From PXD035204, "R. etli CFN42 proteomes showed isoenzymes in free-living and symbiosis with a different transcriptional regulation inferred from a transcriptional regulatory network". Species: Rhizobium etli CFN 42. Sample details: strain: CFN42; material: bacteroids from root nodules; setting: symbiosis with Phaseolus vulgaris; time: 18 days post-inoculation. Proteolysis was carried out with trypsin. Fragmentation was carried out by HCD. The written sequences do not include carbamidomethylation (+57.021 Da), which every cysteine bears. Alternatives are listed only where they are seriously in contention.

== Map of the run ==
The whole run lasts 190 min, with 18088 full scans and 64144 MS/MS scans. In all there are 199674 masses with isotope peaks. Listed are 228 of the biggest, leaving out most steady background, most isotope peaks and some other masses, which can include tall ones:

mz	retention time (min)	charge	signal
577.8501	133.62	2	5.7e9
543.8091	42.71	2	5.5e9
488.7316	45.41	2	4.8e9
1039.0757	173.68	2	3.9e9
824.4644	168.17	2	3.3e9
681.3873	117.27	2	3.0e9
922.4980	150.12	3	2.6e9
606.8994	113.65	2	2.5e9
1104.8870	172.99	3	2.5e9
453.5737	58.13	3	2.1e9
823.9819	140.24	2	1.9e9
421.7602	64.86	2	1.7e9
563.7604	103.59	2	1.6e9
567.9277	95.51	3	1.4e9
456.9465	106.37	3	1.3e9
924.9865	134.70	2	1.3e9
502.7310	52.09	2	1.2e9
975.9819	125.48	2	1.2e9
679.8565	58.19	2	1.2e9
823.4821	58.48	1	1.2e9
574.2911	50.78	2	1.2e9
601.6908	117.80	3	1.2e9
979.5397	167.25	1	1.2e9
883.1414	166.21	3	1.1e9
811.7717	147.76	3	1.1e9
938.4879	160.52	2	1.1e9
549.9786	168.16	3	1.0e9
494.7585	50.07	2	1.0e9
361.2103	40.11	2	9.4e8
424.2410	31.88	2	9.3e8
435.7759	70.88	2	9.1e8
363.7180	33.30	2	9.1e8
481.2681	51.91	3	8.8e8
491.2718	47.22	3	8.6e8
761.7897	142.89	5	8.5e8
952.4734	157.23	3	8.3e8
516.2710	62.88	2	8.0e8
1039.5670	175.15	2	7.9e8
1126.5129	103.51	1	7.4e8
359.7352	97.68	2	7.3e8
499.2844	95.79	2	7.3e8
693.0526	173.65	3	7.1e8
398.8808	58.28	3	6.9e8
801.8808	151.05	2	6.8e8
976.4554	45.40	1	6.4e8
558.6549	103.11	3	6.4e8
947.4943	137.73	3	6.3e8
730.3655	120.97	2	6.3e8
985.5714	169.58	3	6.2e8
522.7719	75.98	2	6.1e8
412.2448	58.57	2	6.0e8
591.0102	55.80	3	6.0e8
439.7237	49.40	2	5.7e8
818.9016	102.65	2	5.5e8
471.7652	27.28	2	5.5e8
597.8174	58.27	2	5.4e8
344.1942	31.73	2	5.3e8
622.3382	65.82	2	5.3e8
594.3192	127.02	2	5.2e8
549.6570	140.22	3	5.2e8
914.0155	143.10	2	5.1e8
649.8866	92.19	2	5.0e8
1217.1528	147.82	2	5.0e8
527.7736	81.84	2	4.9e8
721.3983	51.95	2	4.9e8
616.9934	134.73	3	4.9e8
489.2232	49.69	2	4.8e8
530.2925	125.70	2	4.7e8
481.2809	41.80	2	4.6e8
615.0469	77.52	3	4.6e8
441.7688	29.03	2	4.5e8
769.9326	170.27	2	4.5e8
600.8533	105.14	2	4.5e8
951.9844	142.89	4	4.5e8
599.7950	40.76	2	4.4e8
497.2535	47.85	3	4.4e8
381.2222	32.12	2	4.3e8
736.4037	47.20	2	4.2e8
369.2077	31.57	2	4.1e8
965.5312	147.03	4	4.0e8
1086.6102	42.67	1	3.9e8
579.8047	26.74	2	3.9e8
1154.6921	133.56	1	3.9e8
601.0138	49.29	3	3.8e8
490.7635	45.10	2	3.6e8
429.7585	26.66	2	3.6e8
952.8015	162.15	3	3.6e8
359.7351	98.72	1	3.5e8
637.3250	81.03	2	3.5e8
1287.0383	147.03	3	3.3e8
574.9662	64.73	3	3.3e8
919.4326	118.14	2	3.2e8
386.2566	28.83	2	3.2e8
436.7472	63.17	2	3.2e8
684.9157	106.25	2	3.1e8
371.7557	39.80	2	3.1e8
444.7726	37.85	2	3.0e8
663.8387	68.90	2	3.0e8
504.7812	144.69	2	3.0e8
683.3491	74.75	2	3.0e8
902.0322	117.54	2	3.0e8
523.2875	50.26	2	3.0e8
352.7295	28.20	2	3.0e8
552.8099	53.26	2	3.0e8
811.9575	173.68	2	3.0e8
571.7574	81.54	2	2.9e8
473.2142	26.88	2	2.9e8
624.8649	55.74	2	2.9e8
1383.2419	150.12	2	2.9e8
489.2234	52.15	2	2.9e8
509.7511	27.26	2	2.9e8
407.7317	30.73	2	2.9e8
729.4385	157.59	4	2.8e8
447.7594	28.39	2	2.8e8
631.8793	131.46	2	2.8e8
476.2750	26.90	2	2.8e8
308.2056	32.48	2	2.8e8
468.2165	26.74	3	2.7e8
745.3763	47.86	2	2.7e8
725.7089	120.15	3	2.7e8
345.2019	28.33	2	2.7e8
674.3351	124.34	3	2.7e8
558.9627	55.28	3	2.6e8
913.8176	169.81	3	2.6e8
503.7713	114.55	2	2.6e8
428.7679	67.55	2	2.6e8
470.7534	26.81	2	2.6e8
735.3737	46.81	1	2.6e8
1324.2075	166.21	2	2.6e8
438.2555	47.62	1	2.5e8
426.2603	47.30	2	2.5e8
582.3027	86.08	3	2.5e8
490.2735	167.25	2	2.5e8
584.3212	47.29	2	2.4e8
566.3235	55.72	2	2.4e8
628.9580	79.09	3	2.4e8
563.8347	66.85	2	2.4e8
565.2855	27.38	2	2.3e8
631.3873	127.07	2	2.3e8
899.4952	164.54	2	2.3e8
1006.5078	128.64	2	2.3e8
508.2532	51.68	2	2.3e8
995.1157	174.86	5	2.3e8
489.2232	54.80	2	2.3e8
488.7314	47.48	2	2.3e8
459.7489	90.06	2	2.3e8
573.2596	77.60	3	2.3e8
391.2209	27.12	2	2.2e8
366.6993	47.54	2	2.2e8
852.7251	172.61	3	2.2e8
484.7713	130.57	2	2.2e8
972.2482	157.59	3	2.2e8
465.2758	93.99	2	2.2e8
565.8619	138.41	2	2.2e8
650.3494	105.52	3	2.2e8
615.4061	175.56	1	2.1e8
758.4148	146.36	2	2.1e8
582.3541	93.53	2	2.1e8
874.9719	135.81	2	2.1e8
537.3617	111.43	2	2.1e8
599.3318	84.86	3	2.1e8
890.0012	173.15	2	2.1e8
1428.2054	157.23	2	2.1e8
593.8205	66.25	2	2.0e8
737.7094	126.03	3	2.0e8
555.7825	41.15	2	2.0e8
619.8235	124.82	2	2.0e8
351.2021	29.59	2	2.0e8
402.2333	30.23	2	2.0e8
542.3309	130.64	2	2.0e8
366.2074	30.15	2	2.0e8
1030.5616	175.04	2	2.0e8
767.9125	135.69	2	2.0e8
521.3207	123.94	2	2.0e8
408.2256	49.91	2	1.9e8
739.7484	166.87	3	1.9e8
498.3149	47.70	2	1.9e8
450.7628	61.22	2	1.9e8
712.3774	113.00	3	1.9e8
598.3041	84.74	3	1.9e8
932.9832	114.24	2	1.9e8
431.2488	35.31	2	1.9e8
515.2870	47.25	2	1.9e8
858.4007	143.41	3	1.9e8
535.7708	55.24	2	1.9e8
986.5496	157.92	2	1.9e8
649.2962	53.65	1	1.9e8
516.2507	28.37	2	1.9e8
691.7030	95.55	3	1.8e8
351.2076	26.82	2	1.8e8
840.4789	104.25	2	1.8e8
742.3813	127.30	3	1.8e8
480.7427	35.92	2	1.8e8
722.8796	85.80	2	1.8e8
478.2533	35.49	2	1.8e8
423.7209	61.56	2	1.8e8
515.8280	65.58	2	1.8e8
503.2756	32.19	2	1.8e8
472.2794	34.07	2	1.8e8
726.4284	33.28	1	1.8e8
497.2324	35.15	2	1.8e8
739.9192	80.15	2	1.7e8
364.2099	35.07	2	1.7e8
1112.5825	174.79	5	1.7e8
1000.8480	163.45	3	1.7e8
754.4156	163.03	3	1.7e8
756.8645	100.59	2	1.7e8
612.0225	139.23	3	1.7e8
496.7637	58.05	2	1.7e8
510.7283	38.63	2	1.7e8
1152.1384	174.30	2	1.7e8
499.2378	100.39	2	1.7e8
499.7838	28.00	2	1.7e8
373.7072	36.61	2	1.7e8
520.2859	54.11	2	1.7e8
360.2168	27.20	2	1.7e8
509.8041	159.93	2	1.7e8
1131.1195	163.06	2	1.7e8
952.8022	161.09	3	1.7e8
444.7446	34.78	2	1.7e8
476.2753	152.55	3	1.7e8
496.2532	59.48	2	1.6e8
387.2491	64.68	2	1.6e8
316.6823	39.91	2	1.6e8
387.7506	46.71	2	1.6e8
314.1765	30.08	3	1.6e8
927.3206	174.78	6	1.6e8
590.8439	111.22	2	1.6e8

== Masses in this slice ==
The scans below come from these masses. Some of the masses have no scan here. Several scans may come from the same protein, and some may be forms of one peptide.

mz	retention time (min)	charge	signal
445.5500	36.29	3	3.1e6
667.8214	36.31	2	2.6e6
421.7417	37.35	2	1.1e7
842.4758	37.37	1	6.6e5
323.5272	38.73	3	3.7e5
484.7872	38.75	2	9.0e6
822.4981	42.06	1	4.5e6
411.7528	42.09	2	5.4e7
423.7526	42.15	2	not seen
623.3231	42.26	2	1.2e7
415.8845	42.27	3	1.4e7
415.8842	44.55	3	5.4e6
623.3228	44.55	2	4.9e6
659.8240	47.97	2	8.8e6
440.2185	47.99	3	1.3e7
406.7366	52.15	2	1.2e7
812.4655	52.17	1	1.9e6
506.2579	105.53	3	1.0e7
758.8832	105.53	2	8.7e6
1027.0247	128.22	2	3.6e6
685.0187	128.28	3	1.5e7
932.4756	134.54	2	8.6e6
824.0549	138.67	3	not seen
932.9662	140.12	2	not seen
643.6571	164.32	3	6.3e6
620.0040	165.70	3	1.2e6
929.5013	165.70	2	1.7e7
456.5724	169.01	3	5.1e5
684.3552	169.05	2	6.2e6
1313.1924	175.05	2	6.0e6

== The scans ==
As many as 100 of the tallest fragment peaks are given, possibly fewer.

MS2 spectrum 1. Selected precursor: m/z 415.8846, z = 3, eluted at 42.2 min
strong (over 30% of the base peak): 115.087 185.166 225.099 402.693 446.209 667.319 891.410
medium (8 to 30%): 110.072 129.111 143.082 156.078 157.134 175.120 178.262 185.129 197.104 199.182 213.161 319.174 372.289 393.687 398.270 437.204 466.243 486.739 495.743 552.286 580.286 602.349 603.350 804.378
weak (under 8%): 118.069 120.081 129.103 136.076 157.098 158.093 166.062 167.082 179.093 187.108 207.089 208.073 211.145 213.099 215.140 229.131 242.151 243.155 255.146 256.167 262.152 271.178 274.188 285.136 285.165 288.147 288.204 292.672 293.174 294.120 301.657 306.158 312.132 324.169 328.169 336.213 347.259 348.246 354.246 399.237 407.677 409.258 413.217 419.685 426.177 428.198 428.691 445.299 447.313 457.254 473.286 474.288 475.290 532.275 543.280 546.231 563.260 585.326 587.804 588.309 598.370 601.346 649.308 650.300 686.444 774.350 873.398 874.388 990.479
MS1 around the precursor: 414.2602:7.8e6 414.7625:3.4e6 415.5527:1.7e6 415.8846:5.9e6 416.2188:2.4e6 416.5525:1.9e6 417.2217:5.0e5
Peptide call: AALVSHSNFGSR, probability 0.99
Assigned peaks: Imm-H = 110.072; a_2 = 115.087; Imm-F = 120.081; b_2 = 143.082; internal-AL-CO = 157.134; y_1-NH3 = 158.093; y_1 = 175.120; internal-AL = 185.129; internal-LV-CO = 185.166; internal-VS = 187.108; internal-SH-CO = 197.104; internal-SH-H2O = 207.089; internal-LV = 213.161; internal-SH = 225.099; b_3 = 256.167; y_2 = 262.152; internal-SHS-H2O = 294.120; internal-VSH-H2O = 306.158; internal-SHS = 312.132; y_3 = 319.174; internal-VSH = 324.169; y_7-H2O(2+) = 393.687; y_7(2+) = 402.693; internal-SHSN = 426.177; y_8-H2O(2+) = 437.204; y_8(2+) = 446.209; y_4 = 466.243; y_9-H2O(2+) = 486.739; y_9(2+) = 495.743; y_10-H2O(2+) = 543.280; y_10(2+) = 552.286; y_5-NH3 = 563.260; y_5 = 580.286; y_11(2+) = 587.804; y_11(2+) isotope = 588.309; y_6-H2O = 649.308; y_6 = 667.319; y_7 = 804.378; y_8-H2O = 873.398; y_8-NH3 = 874.388; y_8 = 891.410; y_9 = 990.479

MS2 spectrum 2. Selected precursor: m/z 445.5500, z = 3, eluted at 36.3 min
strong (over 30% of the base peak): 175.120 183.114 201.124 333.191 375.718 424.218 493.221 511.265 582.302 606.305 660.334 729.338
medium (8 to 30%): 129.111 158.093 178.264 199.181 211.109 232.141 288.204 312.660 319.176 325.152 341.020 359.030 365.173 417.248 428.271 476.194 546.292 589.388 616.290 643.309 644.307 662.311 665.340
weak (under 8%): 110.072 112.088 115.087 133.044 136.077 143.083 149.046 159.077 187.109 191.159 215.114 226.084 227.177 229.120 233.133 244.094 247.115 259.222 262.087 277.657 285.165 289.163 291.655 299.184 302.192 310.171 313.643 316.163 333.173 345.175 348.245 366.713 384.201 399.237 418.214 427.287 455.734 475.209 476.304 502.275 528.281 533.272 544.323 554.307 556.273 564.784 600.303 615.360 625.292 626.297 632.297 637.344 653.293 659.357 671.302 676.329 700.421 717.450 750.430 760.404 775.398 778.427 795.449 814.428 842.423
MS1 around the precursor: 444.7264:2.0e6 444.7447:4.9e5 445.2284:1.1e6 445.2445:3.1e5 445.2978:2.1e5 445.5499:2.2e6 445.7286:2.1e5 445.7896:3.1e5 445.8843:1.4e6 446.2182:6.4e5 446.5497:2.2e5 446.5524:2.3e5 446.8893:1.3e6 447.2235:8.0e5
Peptide call: AARPDAM[+15.9949]ICTGR, probability 0.99
Assigned peaks: Imm-R-NH3 = 112.088; a_2 = 115.087; Imm-C(cam) = 133.044; b_2 = 143.083; y_1-NH3 = 158.093; internal-TG = 159.077; y_1 = 175.120; y_2-NH3 = 215.114; y_2 = 232.141; y_4(2+) = 247.115; internal-CT = 262.087; b_6(2+) = 291.655; b_3 = 299.184; y_3-NH3 = 316.163; y_3 = 333.191; b_7(2+) = 365.173; precursor-CH4SO(3+) = 424.218; y_4-H2O = 475.209; y_4-NH3 = 476.194; y_4 = 493.221; b_5 = 511.265; a_6 = 554.307; b_6 = 582.302; y_11-CH4SO(2+) = 600.303; y_5 = 606.305; y_11(2+) = 632.297; b_7-CH4SO = 665.340; b_7 = 729.338; b_8-CH4SO = 778.427; a_8 = 814.428; b_8 = 842.423

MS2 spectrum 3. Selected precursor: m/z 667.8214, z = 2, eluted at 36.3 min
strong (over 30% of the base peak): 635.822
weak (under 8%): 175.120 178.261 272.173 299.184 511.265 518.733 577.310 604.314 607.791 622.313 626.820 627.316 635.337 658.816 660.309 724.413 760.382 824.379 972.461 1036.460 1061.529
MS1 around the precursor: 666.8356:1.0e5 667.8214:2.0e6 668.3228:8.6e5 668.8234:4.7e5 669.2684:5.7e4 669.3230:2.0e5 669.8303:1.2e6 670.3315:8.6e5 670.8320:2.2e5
Same neutral mass as scan 2, at another charge and at about the same time. Recurring here: scan 2's b_3, b_5 and y_1.
Peptide call: AARPDAM[+15.9949]ICTGR, probability 0.90
Assigned peaks: y_1 = 175.120; b_3 = 299.184; b_5 = 511.265; y_9(2+) = 518.733; precursor-CH4SO(2+) = 635.822; precursor-H2O(2+) = 658.816; y_7-CH4SO = 760.382; y_7 = 824.379; y_9-CH4SO = 972.461; y_9 = 1036.460

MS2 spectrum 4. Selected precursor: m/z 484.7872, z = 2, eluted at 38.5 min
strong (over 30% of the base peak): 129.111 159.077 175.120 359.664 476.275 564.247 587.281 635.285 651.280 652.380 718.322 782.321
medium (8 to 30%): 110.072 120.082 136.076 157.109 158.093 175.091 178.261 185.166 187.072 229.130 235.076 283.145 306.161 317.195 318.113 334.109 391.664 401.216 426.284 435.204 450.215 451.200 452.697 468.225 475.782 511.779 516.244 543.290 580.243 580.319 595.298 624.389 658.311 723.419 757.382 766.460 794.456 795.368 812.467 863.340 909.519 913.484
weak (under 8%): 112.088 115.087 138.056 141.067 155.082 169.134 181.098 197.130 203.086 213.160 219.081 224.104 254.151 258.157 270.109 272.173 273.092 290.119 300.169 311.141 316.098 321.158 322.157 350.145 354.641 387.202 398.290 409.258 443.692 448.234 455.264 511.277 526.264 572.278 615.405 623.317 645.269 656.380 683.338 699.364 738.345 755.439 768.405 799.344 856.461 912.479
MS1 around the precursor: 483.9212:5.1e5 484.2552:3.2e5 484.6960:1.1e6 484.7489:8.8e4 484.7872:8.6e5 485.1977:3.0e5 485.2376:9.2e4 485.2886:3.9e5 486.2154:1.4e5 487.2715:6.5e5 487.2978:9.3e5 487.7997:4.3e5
Peptide call: RGVIPEAAR, probability 0.99
Assigned peaks: Imm-R-NH3 = 112.088; y_1-H2O = 157.109; y_1-NH3 = 158.093; y_1 = 175.120; y_2-NH3 = 229.130; y_3-NH3 = 300.169; y_3 = 317.195; a_4 = 398.290; b_4-NH3 = 409.258; b_4 = 426.284; precursor-H2O(2+) = 475.782; precursor-NH3(2+) = 476.275; y_5-NH3 = 526.264; y_5 = 543.290; a_6 = 624.389; b_6 = 652.380; y_6 = 656.380; b_7 = 723.419; y_7 = 755.439; a_8 = 766.460; b_8 = 794.456; y_8 = 812.467

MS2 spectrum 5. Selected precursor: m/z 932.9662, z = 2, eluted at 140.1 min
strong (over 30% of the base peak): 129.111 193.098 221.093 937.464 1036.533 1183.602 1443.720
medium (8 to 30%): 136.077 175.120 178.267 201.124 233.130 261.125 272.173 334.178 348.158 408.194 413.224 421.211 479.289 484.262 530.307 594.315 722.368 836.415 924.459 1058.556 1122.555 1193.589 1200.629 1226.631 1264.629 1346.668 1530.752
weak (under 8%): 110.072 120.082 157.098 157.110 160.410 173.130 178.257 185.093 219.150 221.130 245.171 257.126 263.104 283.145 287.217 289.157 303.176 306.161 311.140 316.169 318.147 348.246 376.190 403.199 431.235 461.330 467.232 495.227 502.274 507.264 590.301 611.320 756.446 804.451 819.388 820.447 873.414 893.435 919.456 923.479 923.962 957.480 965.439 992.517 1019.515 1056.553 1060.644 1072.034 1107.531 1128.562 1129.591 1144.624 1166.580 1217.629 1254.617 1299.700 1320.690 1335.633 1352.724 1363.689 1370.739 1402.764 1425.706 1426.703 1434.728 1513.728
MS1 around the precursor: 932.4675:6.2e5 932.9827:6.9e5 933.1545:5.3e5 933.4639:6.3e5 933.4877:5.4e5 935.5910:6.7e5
Peptide call: unknown

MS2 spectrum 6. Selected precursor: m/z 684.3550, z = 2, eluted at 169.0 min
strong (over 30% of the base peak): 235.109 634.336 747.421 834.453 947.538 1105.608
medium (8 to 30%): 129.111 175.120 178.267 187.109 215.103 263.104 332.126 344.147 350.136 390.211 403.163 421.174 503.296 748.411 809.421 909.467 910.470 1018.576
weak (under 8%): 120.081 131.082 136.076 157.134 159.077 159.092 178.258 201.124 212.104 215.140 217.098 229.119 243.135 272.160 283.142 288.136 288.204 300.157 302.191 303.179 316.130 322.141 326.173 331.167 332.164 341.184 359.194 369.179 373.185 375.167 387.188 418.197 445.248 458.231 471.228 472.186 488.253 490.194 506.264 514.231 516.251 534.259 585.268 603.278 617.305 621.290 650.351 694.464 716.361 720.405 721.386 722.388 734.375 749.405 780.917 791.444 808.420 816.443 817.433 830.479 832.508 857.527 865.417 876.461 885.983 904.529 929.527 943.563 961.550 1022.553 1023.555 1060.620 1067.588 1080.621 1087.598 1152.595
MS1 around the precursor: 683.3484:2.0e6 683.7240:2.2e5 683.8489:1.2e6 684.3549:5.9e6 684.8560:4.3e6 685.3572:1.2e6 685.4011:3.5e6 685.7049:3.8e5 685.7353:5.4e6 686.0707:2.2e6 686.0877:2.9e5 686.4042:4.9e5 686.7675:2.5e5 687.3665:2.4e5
Peptide call: DFSALSLMISQR, probability 0.99
Assigned peaks: Imm-F = 120.081; internal-SA-CO = 131.082; internal-SA = 159.077; y_1 = 175.120; internal-LS = 201.124; a_2 = 235.109; b_2 = 263.104; internal-SAL = 272.160; y_2 = 303.179; a_3 = 322.141; b_3-H2O = 332.126; internal-SLM = 332.164; b_3 = 350.136; internal-SALS = 359.194; y_3-NH3 = 373.185; y_3 = 390.211; b_4-H2O = 403.163; b_4 = 421.174; internal-LSLM = 445.248; y_4 = 503.296; a_5 = 506.264; b_5-H2O = 516.251; b_5 = 534.259; b_6-H2O = 603.278; y_5-NH3 = 617.305; b_6 = 621.290; y_5 = 634.336; b_7-H2O = 716.361; b_7 = 734.375; y_6 = 747.421; y_7-H2O = 816.443; y_7-NH3 = 817.433; y_7 = 834.453; b_8 = 865.417; y_8-H2O = 929.527; y_8 = 947.538; y_9 = 1018.576; y_10-H2O = 1087.598; y_10 = 1105.608
Looks chimeric with: DVEITSASTTSVR [z=2] - b_2 = 215.103; b_3 = 344.147; y_6 = 650.351; y_7 = 721.386; y_8 = 808.420; y_9 = 909.467; y_10 = 1022.553

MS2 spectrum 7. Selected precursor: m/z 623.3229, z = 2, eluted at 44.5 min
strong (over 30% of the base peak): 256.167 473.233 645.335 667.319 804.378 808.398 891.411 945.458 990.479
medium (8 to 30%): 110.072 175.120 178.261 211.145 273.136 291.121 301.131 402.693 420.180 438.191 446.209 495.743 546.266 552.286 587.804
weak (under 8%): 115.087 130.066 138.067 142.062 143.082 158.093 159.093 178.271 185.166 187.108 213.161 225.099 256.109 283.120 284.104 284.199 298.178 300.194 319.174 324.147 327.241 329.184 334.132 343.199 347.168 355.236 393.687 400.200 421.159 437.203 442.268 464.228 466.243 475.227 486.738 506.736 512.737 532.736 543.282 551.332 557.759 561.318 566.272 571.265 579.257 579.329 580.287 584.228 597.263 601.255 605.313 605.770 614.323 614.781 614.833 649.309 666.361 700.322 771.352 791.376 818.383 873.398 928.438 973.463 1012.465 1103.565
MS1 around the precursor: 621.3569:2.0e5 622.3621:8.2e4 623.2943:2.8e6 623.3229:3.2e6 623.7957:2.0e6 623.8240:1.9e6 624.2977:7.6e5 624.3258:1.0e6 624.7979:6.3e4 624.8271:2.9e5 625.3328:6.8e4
Same neutral mass as scan 1, at another charge, but 2 min later. Shared peaks include scan 1's y_7, y_7(2+), y_8, y_8(2+), y_9, y_9(2+), y_10(2+) and y_11(2+).
Peptide call: AALVSHSNFGSR, probability 0.99
Assigned peaks: Imm-H = 110.072; a_2 = 115.087; b_2 = 143.082; y_1-NH3 = 158.093; y_1 = 175.120; internal-LV-CO = 185.166; internal-VS = 187.108; internal-LV = 213.161; internal-SH = 225.099; b_3 = 256.167; internal-ALV = 284.199; internal-LVS = 300.194; y_3 = 319.174; a_4 = 327.241; b_4 = 355.236; y_7-H2O(2+) = 393.687; y_7(2+) = 402.693; y_8-H2O(2+) = 437.203; b_5 = 442.268; y_8(2+) = 446.209; y_4 = 466.243; y_9-H2O(2+) = 486.738; y_9(2+) = 495.743; y_10-H2O(2+) = 543.282; a_6 = 551.332; y_10(2+) = 552.286; b_6-H2O = 561.318; b_6 = 579.329; y_5 = 580.287; y_11(2+) = 587.804; precursor-H2O(2+) = 614.323; y_6-H2O = 649.309; b_7 = 666.361; y_6 = 667.319; y_7 = 804.378; y_8-H2O = 873.398; y_8 = 891.411; y_9 = 990.479; y_10 = 1103.565
Looks chimeric with: NWHYVAQGDR [z=2] - b_2 = 301.131; y_3 = 347.168; b_3 = 438.191; y_4 = 475.227; y_5 = 546.266; b_4 = 601.255; y_6 = 645.335; b_5 = 700.322; y_7 = 808.398; y_8 = 945.458

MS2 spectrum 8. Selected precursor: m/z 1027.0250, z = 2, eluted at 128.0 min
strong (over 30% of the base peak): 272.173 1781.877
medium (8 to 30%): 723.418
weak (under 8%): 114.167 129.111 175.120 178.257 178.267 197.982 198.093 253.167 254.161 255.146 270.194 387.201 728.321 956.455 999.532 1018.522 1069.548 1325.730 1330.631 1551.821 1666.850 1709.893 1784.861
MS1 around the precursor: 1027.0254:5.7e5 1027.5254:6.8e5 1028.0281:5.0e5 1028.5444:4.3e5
Peptide call: IRPLQDFEVINPEDDPR, probability 0.99
Assigned peaks: y_1 = 175.120; b_2-NH3 = 253.167; y_2-H2O = 254.161; y_2-NH3 = 255.146; b_2 = 270.194; y_2 = 272.173; y_3 = 387.201; b_6 = 723.418; y_6 = 728.321; b_8 = 999.532; precursor-NH3(2+) = 1018.522; b_11 = 1325.730; y_11 = 1330.631; b_13 = 1551.821; b_14 = 1666.850; b_15 = 1781.877

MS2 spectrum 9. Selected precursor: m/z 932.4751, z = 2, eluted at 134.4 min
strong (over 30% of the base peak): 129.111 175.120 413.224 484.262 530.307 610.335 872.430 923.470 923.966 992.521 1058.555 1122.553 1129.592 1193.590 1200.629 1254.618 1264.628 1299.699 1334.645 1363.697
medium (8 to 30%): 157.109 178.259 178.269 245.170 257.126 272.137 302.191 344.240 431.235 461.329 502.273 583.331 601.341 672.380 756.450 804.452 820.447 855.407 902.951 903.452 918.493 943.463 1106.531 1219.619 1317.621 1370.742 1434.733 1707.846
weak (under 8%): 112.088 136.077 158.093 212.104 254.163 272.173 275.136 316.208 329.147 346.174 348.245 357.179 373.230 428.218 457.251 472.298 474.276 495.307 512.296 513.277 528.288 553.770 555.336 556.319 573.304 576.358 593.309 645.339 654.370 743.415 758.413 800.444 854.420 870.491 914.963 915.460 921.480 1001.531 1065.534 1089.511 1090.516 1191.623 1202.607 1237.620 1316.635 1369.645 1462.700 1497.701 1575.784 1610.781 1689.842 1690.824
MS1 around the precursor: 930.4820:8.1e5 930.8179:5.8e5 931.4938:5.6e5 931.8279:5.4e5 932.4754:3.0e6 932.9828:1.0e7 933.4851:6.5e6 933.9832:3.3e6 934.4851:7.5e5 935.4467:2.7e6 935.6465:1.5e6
Peptide call: RPIQDFDAYLDQLNR, probability 0.99
Assigned peaks: Imm-R-NH3 = 112.088; Imm-Y = 136.077; y_1-H2O = 157.109; y_1-NH3 = 158.093; y_1 = 175.120; b_2 = 254.163; y_2-NH3 = 272.137; internal-IQD = 357.179; b_4 = 495.307; y_4-H2O = 512.296; y_4-NH3 = 513.277; y_4 = 530.307; b_9(2+) = 553.770; b_5-NH3 = 593.309; b_5 = 610.335; y_5 = 645.339; y_6 = 758.413; y_14(2+) = 854.420; b_7-NH3 = 855.407; b_7 = 872.430; y_7 = 921.480; precursor-H2O(2+) = 923.470; precursor-NH3(2+) = 923.966; b_8 = 943.463; y_8 = 992.521; b_9-NH3 = 1089.511; y_9-NH3 = 1090.516; b_9 = 1106.531; a_10 = 1191.623; b_10 = 1219.619; y_10 = 1254.618; b_11-H2O = 1316.635; b_11-NH3 = 1317.621; b_11 = 1334.645; y_11 = 1369.645; b_12 = 1462.700; y_12 = 1497.701; b_13 = 1575.784; y_13 = 1610.781; b_14 = 1689.842; y_14-NH3 = 1690.824; y_14 = 1707.846

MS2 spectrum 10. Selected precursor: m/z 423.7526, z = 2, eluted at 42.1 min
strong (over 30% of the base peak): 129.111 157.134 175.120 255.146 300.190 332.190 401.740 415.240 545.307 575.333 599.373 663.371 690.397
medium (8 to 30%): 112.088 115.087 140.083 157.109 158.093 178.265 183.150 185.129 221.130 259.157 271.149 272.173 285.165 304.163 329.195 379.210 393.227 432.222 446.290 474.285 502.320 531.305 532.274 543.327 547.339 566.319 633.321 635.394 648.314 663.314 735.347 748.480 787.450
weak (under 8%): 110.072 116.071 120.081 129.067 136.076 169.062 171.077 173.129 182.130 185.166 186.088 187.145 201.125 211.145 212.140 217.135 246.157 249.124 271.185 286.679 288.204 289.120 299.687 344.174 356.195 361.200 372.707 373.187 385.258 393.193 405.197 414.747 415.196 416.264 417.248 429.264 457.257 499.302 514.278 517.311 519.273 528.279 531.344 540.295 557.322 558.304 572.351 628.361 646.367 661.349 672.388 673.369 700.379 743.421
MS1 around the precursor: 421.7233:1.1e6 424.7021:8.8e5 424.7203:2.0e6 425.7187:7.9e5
Peptide call: RFGITPR, probability 0.99
Assigned peaks: Imm-R-NH3 = 112.088; Imm-F = 120.081; y_1-H2O = 157.109; y_1-NH3 = 158.093; y_1 = 175.120; y_2-NH3 = 255.146; y_2 = 272.173; b_3-NH3 = 344.174; y_3-NH3 = 356.195; b_3 = 361.200; precursor-H2O(2+) = 414.747; precursor-NH3(2+) = 415.240; a_4 = 446.290; b_4-NH3 = 457.257; b_4 = 474.285; y_5 = 543.327; a_5 = 547.339; b_5-H2O = 557.322; b_5-NH3 = 558.304; b_5 = 575.333; b_6 = 672.388; y_6-NH3 = 673.369; y_6 = 690.397

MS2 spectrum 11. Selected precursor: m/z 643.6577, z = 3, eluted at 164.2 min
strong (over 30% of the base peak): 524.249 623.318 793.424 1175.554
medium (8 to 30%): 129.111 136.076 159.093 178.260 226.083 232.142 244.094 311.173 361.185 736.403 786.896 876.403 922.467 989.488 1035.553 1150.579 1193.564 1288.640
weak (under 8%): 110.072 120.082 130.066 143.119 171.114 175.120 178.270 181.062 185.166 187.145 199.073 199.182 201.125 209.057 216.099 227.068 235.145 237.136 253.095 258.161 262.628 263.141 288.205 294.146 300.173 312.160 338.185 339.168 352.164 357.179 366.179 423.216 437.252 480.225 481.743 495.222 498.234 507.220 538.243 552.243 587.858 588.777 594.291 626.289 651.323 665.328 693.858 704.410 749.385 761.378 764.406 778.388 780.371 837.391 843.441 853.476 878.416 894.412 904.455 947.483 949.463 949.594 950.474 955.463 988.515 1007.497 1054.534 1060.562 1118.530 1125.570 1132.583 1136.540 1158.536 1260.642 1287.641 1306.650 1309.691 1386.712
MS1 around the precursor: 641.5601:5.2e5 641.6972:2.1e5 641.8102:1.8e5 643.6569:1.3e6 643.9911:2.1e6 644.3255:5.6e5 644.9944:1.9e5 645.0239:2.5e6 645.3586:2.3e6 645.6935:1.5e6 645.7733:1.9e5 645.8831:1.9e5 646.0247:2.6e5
Peptide call: ENIWVHDIEGLVYEGR, probability 0.50 or ENIWVHDLEGLVYEGR, probability 0.50
Assigned peaks, assuming the first: Imm-H = 110.072; Imm-Y = 136.076; internal-GL-CO = 143.119; Imm-W = 159.093; internal-GL = 171.114; y_1 = 175.120; a_2 = 216.099; b_2-H2O = 226.083; b_2-NH3 = 227.068; y_2 = 232.142; internal-VY-CO = 235.145; internal-VH = 237.136; b_2 = 244.094; internal-HD = 253.095; y_4(2+) = 262.628; internal-VY = 263.141; internal-IW = 300.173; y_5(2+) = 312.160; b_3-H2O = 339.168; internal-VHD = 352.164; b_3 = 357.179; y_3 = 361.185; internal-HDI = 366.179; internal-WVH = 423.216; internal-HDIE = 495.222; y_4-NH3 = 507.220; y_4 = 524.249; internal-WVHD = 538.243; b_10-NH3(2+) = 588.777; y_5 = 623.318; y_12(2+) = 693.858; y_6 = 736.403; b_6-H2O = 761.378; y_13-NH3(2+) = 778.388; y_13(2+) = 786.896; y_7 = 793.424; y_14(2+) = 843.441; b_7-H2O = 876.403; b_7 = 894.412; y_8-H2O = 904.455; y_8 = 922.467; b_8-H2O = 989.488; b_8 = 1007.497; y_9 = 1035.553; b_9-H2O = 1118.530; b_9 = 1136.540; y_10 = 1150.579; b_10-H2O = 1175.554; b_10 = 1193.564; y_11 = 1287.641; b_11-H2O = 1288.640; b_11 = 1306.650; y_12 = 1386.712

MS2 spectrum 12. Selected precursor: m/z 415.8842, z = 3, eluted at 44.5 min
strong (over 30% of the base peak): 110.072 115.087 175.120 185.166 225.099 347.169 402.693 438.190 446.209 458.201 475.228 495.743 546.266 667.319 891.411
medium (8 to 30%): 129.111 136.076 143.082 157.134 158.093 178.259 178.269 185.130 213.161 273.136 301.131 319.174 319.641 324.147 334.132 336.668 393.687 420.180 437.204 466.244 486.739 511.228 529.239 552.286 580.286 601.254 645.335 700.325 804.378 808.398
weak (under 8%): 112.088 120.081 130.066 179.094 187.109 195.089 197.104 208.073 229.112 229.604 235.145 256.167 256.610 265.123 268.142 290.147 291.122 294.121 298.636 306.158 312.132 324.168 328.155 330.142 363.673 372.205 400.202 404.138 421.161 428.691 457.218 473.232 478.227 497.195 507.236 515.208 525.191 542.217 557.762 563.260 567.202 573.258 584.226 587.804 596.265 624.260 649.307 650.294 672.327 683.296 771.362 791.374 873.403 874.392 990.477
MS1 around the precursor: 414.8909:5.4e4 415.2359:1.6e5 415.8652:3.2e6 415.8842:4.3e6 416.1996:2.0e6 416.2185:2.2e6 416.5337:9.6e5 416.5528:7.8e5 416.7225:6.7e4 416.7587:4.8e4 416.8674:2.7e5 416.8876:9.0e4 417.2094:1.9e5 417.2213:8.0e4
The same neutral mass as scan 7, at another charge and at about the same time. Shared peaks include scan 7's y_7, y_7(2+), y_8, y_8(2+), y_9, y_9(2+), y_10(2+) and y_11(2+).
Peptide call: AALVSHSNFGSR, probability 0.99
Assigned peaks: Imm-H = 110.072; Imm-R-NH3 = 112.088; a_2 = 115.087; Imm-F = 120.081; b_2 = 143.082; internal-AL-CO = 157.134; y_1-NH3 = 158.093; y_1 = 175.120; internal-AL = 185.130; internal-LV-CO = 185.166; internal-VS = 187.109; internal-SH-CO = 197.104; internal-LV = 213.161; internal-SH = 225.099; b_3 = 256.167; internal-SHS-H2O = 294.121; internal-VSH-H2O = 306.158; internal-SHS = 312.132; y_3 = 319.174; internal-VSH = 324.168; y_7-H2O(2+) = 393.687; y_7(2+) = 402.693; y_8-H2O(2+) = 437.204; y_8(2+) = 446.209; y_4 = 466.244; y_9-H2O(2+) = 486.739; y_9(2+) = 495.743; y_10(2+) = 552.286; y_5-NH3 = 563.260; y_5 = 580.286; y_11(2+) = 587.804; y_6-H2O = 649.307; y_6-NH3 = 650.294; y_6 = 667.319; y_7 = 804.378; y_8-H2O = 873.403; y_8-NH3 = 874.392; y_8 = 891.411; y_9 = 990.477
Looks chimeric with: NWHYVAQGDR [z=3] - y_2 = 290.147; b_2 = 301.131; y_3 = 347.169; b_3 = 438.190; y_4 = 475.228; y_5 = 546.266; b_4 = 601.254; y_6 = 645.335; b_5 = 700.325; b_6 = 771.362; y_7 = 808.398

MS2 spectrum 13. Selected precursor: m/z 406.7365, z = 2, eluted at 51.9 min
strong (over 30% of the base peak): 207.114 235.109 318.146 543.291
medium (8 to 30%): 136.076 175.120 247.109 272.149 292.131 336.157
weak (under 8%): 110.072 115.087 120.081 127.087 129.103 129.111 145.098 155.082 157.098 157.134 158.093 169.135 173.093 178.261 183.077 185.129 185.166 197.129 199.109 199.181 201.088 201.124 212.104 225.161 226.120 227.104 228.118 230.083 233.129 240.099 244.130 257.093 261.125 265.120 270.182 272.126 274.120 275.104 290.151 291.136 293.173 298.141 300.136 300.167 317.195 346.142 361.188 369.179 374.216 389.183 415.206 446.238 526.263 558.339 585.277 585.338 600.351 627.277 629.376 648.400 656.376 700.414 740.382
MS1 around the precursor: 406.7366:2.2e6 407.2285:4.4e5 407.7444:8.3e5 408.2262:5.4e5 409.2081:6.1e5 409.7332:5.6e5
Relative to scan 4, the neutral mass is about 156.10 Da lighter. Recurring here: scan 4's y_1, y_3, y_5 and y_6. Shifted by that mass: that scan's b_4 to 270.182 (b_3 here).
Peptide call: GVIPEAAR, probability 0.98
Assigned peaks: a_2 = 129.103; b_2 = 157.098; y_1-NH3 = 158.093; y_1 = 175.120; b_3 = 270.182; internal-EAA = 272.126; y_5(2+) = 272.149; internal-PEA = 298.141; y_3-NH3 = 300.167; y_3 = 317.195; internal-PEAA = 369.179; y_4 = 446.238; y_5-NH3 = 526.263; y_5 = 543.291; y_6 = 656.376

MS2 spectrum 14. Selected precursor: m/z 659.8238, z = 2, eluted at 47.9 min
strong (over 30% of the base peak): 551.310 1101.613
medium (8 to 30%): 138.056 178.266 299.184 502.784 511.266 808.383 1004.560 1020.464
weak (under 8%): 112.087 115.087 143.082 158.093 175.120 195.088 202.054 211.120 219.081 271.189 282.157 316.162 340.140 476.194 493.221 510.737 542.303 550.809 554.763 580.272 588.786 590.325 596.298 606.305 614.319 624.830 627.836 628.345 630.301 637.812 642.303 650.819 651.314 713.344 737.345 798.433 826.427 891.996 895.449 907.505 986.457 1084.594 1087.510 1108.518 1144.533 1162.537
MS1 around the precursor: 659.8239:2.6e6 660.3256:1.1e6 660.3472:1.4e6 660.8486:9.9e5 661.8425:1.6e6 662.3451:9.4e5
Relative to scan 2, the neutral mass is about 16.00 Da lighter. The peaks in common include that scan's b_2, b_3, b_5, y_1, y_4 and y_5. Shifted by that mass: scan 2's b_7 to 713.344, b_8 to 826.427.
Peptide call: AARPDAMICTGR, probability 0.99
Assigned peaks: Imm-R-NH3 = 112.087; a_2 = 115.087; b_2 = 143.082; y_1-NH3 = 158.093; y_1 = 175.120; a_3 = 271.189; b_3-NH3 = 282.157; b_3 = 299.184; y_3-NH3 = 316.162; y_4-NH3 = 476.194; y_4 = 493.221; y_9(2+) = 510.737; b_5 = 511.266; y_10-NH3(2+) = 580.272; y_10(2+) = 588.786; y_5 = 606.305; precursor-H2O(2+) = 650.819; precursor-NH3(2+) = 651.314; b_7 = 713.344; y_6 = 737.345; a_8 = 798.433; y_7 = 808.383; b_8 = 826.427; b_9 = 986.457; y_9 = 1020.464; b_10 = 1087.510; b_11 = 1144.533

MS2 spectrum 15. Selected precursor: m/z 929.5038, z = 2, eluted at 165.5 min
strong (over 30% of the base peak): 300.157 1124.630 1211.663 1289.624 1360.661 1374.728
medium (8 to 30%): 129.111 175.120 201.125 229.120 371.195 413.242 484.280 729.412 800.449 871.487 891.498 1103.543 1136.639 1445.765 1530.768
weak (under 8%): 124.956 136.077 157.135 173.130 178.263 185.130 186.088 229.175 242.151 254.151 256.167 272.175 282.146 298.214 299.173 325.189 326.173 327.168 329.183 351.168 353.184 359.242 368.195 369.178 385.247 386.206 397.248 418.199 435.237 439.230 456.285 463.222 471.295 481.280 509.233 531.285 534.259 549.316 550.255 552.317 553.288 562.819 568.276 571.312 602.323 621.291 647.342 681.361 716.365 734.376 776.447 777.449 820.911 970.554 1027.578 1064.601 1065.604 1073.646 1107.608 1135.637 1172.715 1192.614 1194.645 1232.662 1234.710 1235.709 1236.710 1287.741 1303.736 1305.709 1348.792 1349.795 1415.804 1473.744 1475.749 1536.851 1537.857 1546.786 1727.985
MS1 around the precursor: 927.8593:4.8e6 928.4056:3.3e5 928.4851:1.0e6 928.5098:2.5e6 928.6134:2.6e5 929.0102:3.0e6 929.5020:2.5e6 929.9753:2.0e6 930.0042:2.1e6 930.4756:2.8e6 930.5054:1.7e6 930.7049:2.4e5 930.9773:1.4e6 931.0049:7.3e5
Peptide call: DLALAYSPGVAAPCLAIR, probability 0.99
Assigned peaks: Imm-Y = 136.077; internal-LA-CO = 157.135; y_1 = 175.120; internal-LA = 185.130; a_2 = 201.125; b_2 = 229.120; internal-VAA = 242.151; internal-PGV = 254.151; internal-ALA = 256.167; b_3-H2O = 282.146; internal-LAL = 298.214; internal-GVAA = 299.173; b_3 = 300.157; internal-PGVA = 325.189; y_3 = 359.242; a_4 = 385.247; b_4 = 413.242; a_5 = 456.285; b_5 = 484.280; y_11(2+) = 562.819; b_6 = 647.342; b_7-H2O = 716.365; y_6 = 729.412; b_7 = 734.376; y_7 = 800.449; y_8 = 871.487; y_9 = 970.554; y_10 = 1027.578; y_11-NH3 = 1107.608; y_11 = 1124.630; y_12-NH3 = 1194.645; y_12 = 1211.663; y_13 = 1374.728; y_14 = 1445.765

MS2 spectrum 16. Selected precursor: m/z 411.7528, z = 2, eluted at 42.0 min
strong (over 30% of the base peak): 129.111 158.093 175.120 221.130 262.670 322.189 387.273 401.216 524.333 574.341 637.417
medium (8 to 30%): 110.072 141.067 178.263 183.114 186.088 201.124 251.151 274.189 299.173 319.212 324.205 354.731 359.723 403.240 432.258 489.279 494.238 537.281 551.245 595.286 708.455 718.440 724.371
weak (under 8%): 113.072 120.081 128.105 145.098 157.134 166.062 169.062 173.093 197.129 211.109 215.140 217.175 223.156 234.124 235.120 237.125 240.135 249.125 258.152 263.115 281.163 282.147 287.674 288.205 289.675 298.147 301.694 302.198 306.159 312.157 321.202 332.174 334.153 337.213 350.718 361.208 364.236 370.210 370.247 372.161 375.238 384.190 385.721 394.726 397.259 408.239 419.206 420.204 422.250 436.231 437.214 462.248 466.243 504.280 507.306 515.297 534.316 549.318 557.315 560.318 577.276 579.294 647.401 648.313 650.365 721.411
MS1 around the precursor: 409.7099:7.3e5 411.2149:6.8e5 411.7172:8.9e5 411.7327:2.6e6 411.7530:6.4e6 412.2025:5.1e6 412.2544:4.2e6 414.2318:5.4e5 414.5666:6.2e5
Peptide call: NALHLVR, probability 0.99
Assigned peaks: Imm-H = 110.072; a_2 = 158.093; b_2-NH3 = 169.062; y_1 = 175.120; b_2 = 186.088; internal-LH-CO = 223.156; internal-LH = 251.151; y_4(2+) = 262.670; y_2 = 274.189; b_3-H2O = 281.163; b_3-NH3 = 282.147; b_3 = 299.173; y_5(2+) = 319.212; internal-ALH = 322.189; y_6(2+) = 354.731; internal-LHL = 364.236; y_3-NH3 = 370.247; y_3 = 387.273; precursor-NH3(2+) = 403.240; a_4 = 408.239; b_4-NH3 = 419.206; b_4 = 436.231; y_4-NH3 = 507.306; y_4 = 524.333; b_5 = 549.318; y_5 = 637.417; y_6 = 708.455

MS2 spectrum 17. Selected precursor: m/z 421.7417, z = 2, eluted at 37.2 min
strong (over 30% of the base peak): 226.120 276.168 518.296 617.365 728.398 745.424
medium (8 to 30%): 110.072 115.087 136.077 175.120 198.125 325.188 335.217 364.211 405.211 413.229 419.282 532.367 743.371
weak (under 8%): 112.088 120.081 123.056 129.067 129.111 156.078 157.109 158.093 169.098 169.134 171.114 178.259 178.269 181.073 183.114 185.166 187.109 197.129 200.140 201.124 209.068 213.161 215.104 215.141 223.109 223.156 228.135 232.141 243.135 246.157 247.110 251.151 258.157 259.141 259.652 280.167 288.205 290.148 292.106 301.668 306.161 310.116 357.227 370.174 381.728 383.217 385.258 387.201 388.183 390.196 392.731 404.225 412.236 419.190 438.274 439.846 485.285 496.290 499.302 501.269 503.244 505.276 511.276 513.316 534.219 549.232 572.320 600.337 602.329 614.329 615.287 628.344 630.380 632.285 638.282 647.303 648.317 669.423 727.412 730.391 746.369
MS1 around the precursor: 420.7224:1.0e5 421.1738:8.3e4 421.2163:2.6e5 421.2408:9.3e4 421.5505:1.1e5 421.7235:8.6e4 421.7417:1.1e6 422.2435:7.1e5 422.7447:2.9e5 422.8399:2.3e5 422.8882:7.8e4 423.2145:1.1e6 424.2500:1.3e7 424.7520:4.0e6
Peptide call: PQVIETR, probability 0.99
Assigned peaks: Imm-R-NH3 = 112.088; y_1-H2O = 157.109; y_1-NH3 = 158.093; y_1 = 175.120; internal-VI-CO = 185.166; a_2 = 198.125; internal-QV-CO = 200.140; internal-VI = 213.161; internal-IE-CO = 215.141; b_2 = 226.120; internal-QV = 228.135; internal-IE = 243.135; y_2-H2O = 258.157; y_2-NH3 = 259.141; y_4(2+) = 259.652; y_2 = 276.168; b_3 = 325.188; y_6-H2O(2+) = 364.211; y_3-H2O = 387.201; y_3-NH3 = 388.183; y_3 = 405.211; precursor-NH3(2+) = 413.229; b_4 = 438.274; y_4-NH3 = 501.269; y_4 = 518.296; y_5-NH3 = 600.337; y_5 = 617.365; y_6-H2O = 727.412; y_6-NH3 = 728.398; y_6 = 745.424

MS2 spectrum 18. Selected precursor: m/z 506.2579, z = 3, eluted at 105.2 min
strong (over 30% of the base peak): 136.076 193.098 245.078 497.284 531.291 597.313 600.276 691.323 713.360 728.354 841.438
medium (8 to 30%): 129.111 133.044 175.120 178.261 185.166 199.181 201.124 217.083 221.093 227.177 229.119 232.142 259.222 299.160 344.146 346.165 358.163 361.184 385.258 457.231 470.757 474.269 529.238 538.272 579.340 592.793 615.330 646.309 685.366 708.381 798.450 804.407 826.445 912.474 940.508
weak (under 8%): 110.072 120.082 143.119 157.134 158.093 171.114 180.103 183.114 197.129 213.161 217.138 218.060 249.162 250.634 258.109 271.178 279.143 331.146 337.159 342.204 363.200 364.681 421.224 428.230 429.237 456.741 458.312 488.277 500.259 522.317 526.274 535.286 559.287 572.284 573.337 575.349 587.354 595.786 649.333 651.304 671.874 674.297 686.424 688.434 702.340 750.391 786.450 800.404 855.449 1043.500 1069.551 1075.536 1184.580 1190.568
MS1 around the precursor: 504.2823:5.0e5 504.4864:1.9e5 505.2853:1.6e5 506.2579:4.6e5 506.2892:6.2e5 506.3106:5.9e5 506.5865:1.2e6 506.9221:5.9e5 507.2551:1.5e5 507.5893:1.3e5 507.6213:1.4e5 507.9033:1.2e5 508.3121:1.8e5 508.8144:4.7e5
Peptide call: RGEADALICGLEGR, probability 0.99
Assigned peaks: Imm-C(cam) = 133.044; y_1-NH3 = 158.093; y_1 = 175.120; y_2 = 232.142; internal-GEA = 258.109; internal-ICG = 331.146; y_6-H2O(2+) = 337.159; y_6(2+) = 346.165; y_3 = 361.184; y_4 = 474.269; precursor-H2O(3+) = 500.259; b_5 = 529.238; y_5 = 531.291; a_6 = 572.284; b_6 = 600.276; y_6-NH3 = 674.297; a_7 = 685.366; y_6 = 691.323; b_7 = 713.360; a_8 = 798.450; y_7 = 804.407; b_8 = 826.445; b_10 = 1043.500
Looks chimeric with: GYIDEVIMPHSTR [z=3] - b_2 = 221.093; y_3 = 363.200; y_5 = 597.313; y_6 = 728.354; y_7 = 841.438; y_8 = 940.508; y_9 = 1069.551; y_10 = 1184.580

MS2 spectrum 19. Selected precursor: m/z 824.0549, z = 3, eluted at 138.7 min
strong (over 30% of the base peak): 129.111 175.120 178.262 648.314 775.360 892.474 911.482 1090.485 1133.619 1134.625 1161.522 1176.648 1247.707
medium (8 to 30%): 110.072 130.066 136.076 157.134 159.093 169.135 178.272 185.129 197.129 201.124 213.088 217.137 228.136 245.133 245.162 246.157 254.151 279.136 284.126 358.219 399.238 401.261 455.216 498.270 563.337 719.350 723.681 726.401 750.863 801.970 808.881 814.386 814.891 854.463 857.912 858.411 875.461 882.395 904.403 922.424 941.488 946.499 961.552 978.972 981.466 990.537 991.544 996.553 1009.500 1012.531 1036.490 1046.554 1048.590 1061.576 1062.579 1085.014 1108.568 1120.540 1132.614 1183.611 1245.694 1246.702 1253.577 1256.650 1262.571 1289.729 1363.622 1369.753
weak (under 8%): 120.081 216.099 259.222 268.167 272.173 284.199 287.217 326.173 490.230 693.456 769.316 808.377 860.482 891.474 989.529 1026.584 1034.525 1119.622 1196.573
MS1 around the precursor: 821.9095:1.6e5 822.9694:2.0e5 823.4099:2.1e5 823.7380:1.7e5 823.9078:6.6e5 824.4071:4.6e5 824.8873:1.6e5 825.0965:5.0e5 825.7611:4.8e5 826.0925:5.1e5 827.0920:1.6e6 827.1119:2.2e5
Peptide call: ETAPDLEVDGEMHGESAITEALR, probability 0.90
Assigned peaks: Imm-H = 110.072; y_1 = 175.120; b_2-H2O = 213.088; b_3-H2O = 284.126; y_20(3+) = 723.681; y_14(2+) = 750.863; y_15(2+) = 808.377; y_15(2+) isotope = 808.881; y_16(2+) = 857.912; y_16(2+) isotope = 858.411; y_8 = 860.482; y_17(2+) = 922.424; y_18(2+) = 978.972; y_9 = 989.529; y_19(2+) = 1036.490; y_10 = 1046.554; y_20(2+) = 1085.014; y_21(2+) = 1120.540; y_11 = 1183.611

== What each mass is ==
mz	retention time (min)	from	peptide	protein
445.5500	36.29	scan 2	AARPDAM[+15.9949]ICTGR	dme
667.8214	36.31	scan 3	AARPDAM[+15.9949]ICTGR	dme
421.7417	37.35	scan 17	PQVIETR	dme
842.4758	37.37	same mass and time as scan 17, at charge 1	PQVIETR	dme
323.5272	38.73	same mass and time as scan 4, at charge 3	RGVIPEAAR	dme
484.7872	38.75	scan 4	RGVIPEAAR	dme
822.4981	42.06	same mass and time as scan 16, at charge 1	NALHLVR	dme
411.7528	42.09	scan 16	NALHLVR	dme
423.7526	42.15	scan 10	RFGITPR	dme
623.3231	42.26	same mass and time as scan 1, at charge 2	AALVSHSNFGSR	dme
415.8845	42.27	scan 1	AALVSHSNFGSR	dme
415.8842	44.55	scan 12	AALVSHSNFGSR	dme
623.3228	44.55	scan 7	AALVSHSNFGSR	dme
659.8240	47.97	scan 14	AARPDAMICTGR	dme
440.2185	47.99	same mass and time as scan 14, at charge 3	AARPDAMICTGR	dme
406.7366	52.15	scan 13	GVIPEAAR	dme
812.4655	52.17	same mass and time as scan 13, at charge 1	GVIPEAAR	dme
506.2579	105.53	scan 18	RGEADALICGLEGR	dme
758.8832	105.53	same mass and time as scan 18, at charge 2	RGEADALICGLEGR	dme
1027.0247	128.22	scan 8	IRPLQDFEVINPEDDPR	dme
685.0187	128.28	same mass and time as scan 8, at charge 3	IRPLQDFEVINPEDDPR	dme
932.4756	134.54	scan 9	RPIQDFDAYLDQLNR	dme
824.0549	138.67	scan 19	ETAPDLEVDGEMHGESAITEALR	dme
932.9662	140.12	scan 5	unknown	-
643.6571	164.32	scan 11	ENIWVHDIEGLVYEGR (I or L uncertain)	dme
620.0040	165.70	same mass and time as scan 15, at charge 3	DLALAYSPGVAAPCLAIR	dme
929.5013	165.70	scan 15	DLALAYSPGVAAPCLAIR	dme
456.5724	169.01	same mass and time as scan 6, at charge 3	DFSALSLMISQR	dme
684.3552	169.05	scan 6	DFSALSLMISQR	dme
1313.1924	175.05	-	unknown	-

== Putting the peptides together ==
- Scans 1, 2, 3, 4, 6, 7, 8, 9, 10, 11, 12, 13, 14, 15, 16, 17, 18 and 19: 14 peptides of Malate dehydrogenase (Oxaloacetate decarboxylating) (NADP+) protein (dme, Q2K7Q1). These scans cover residues 47-64, 227-242, 312-323, 420-434, 489-495, 503-519, 534-542, 559-572, 592-603, 635-653 and 663-692 of its 770 residues.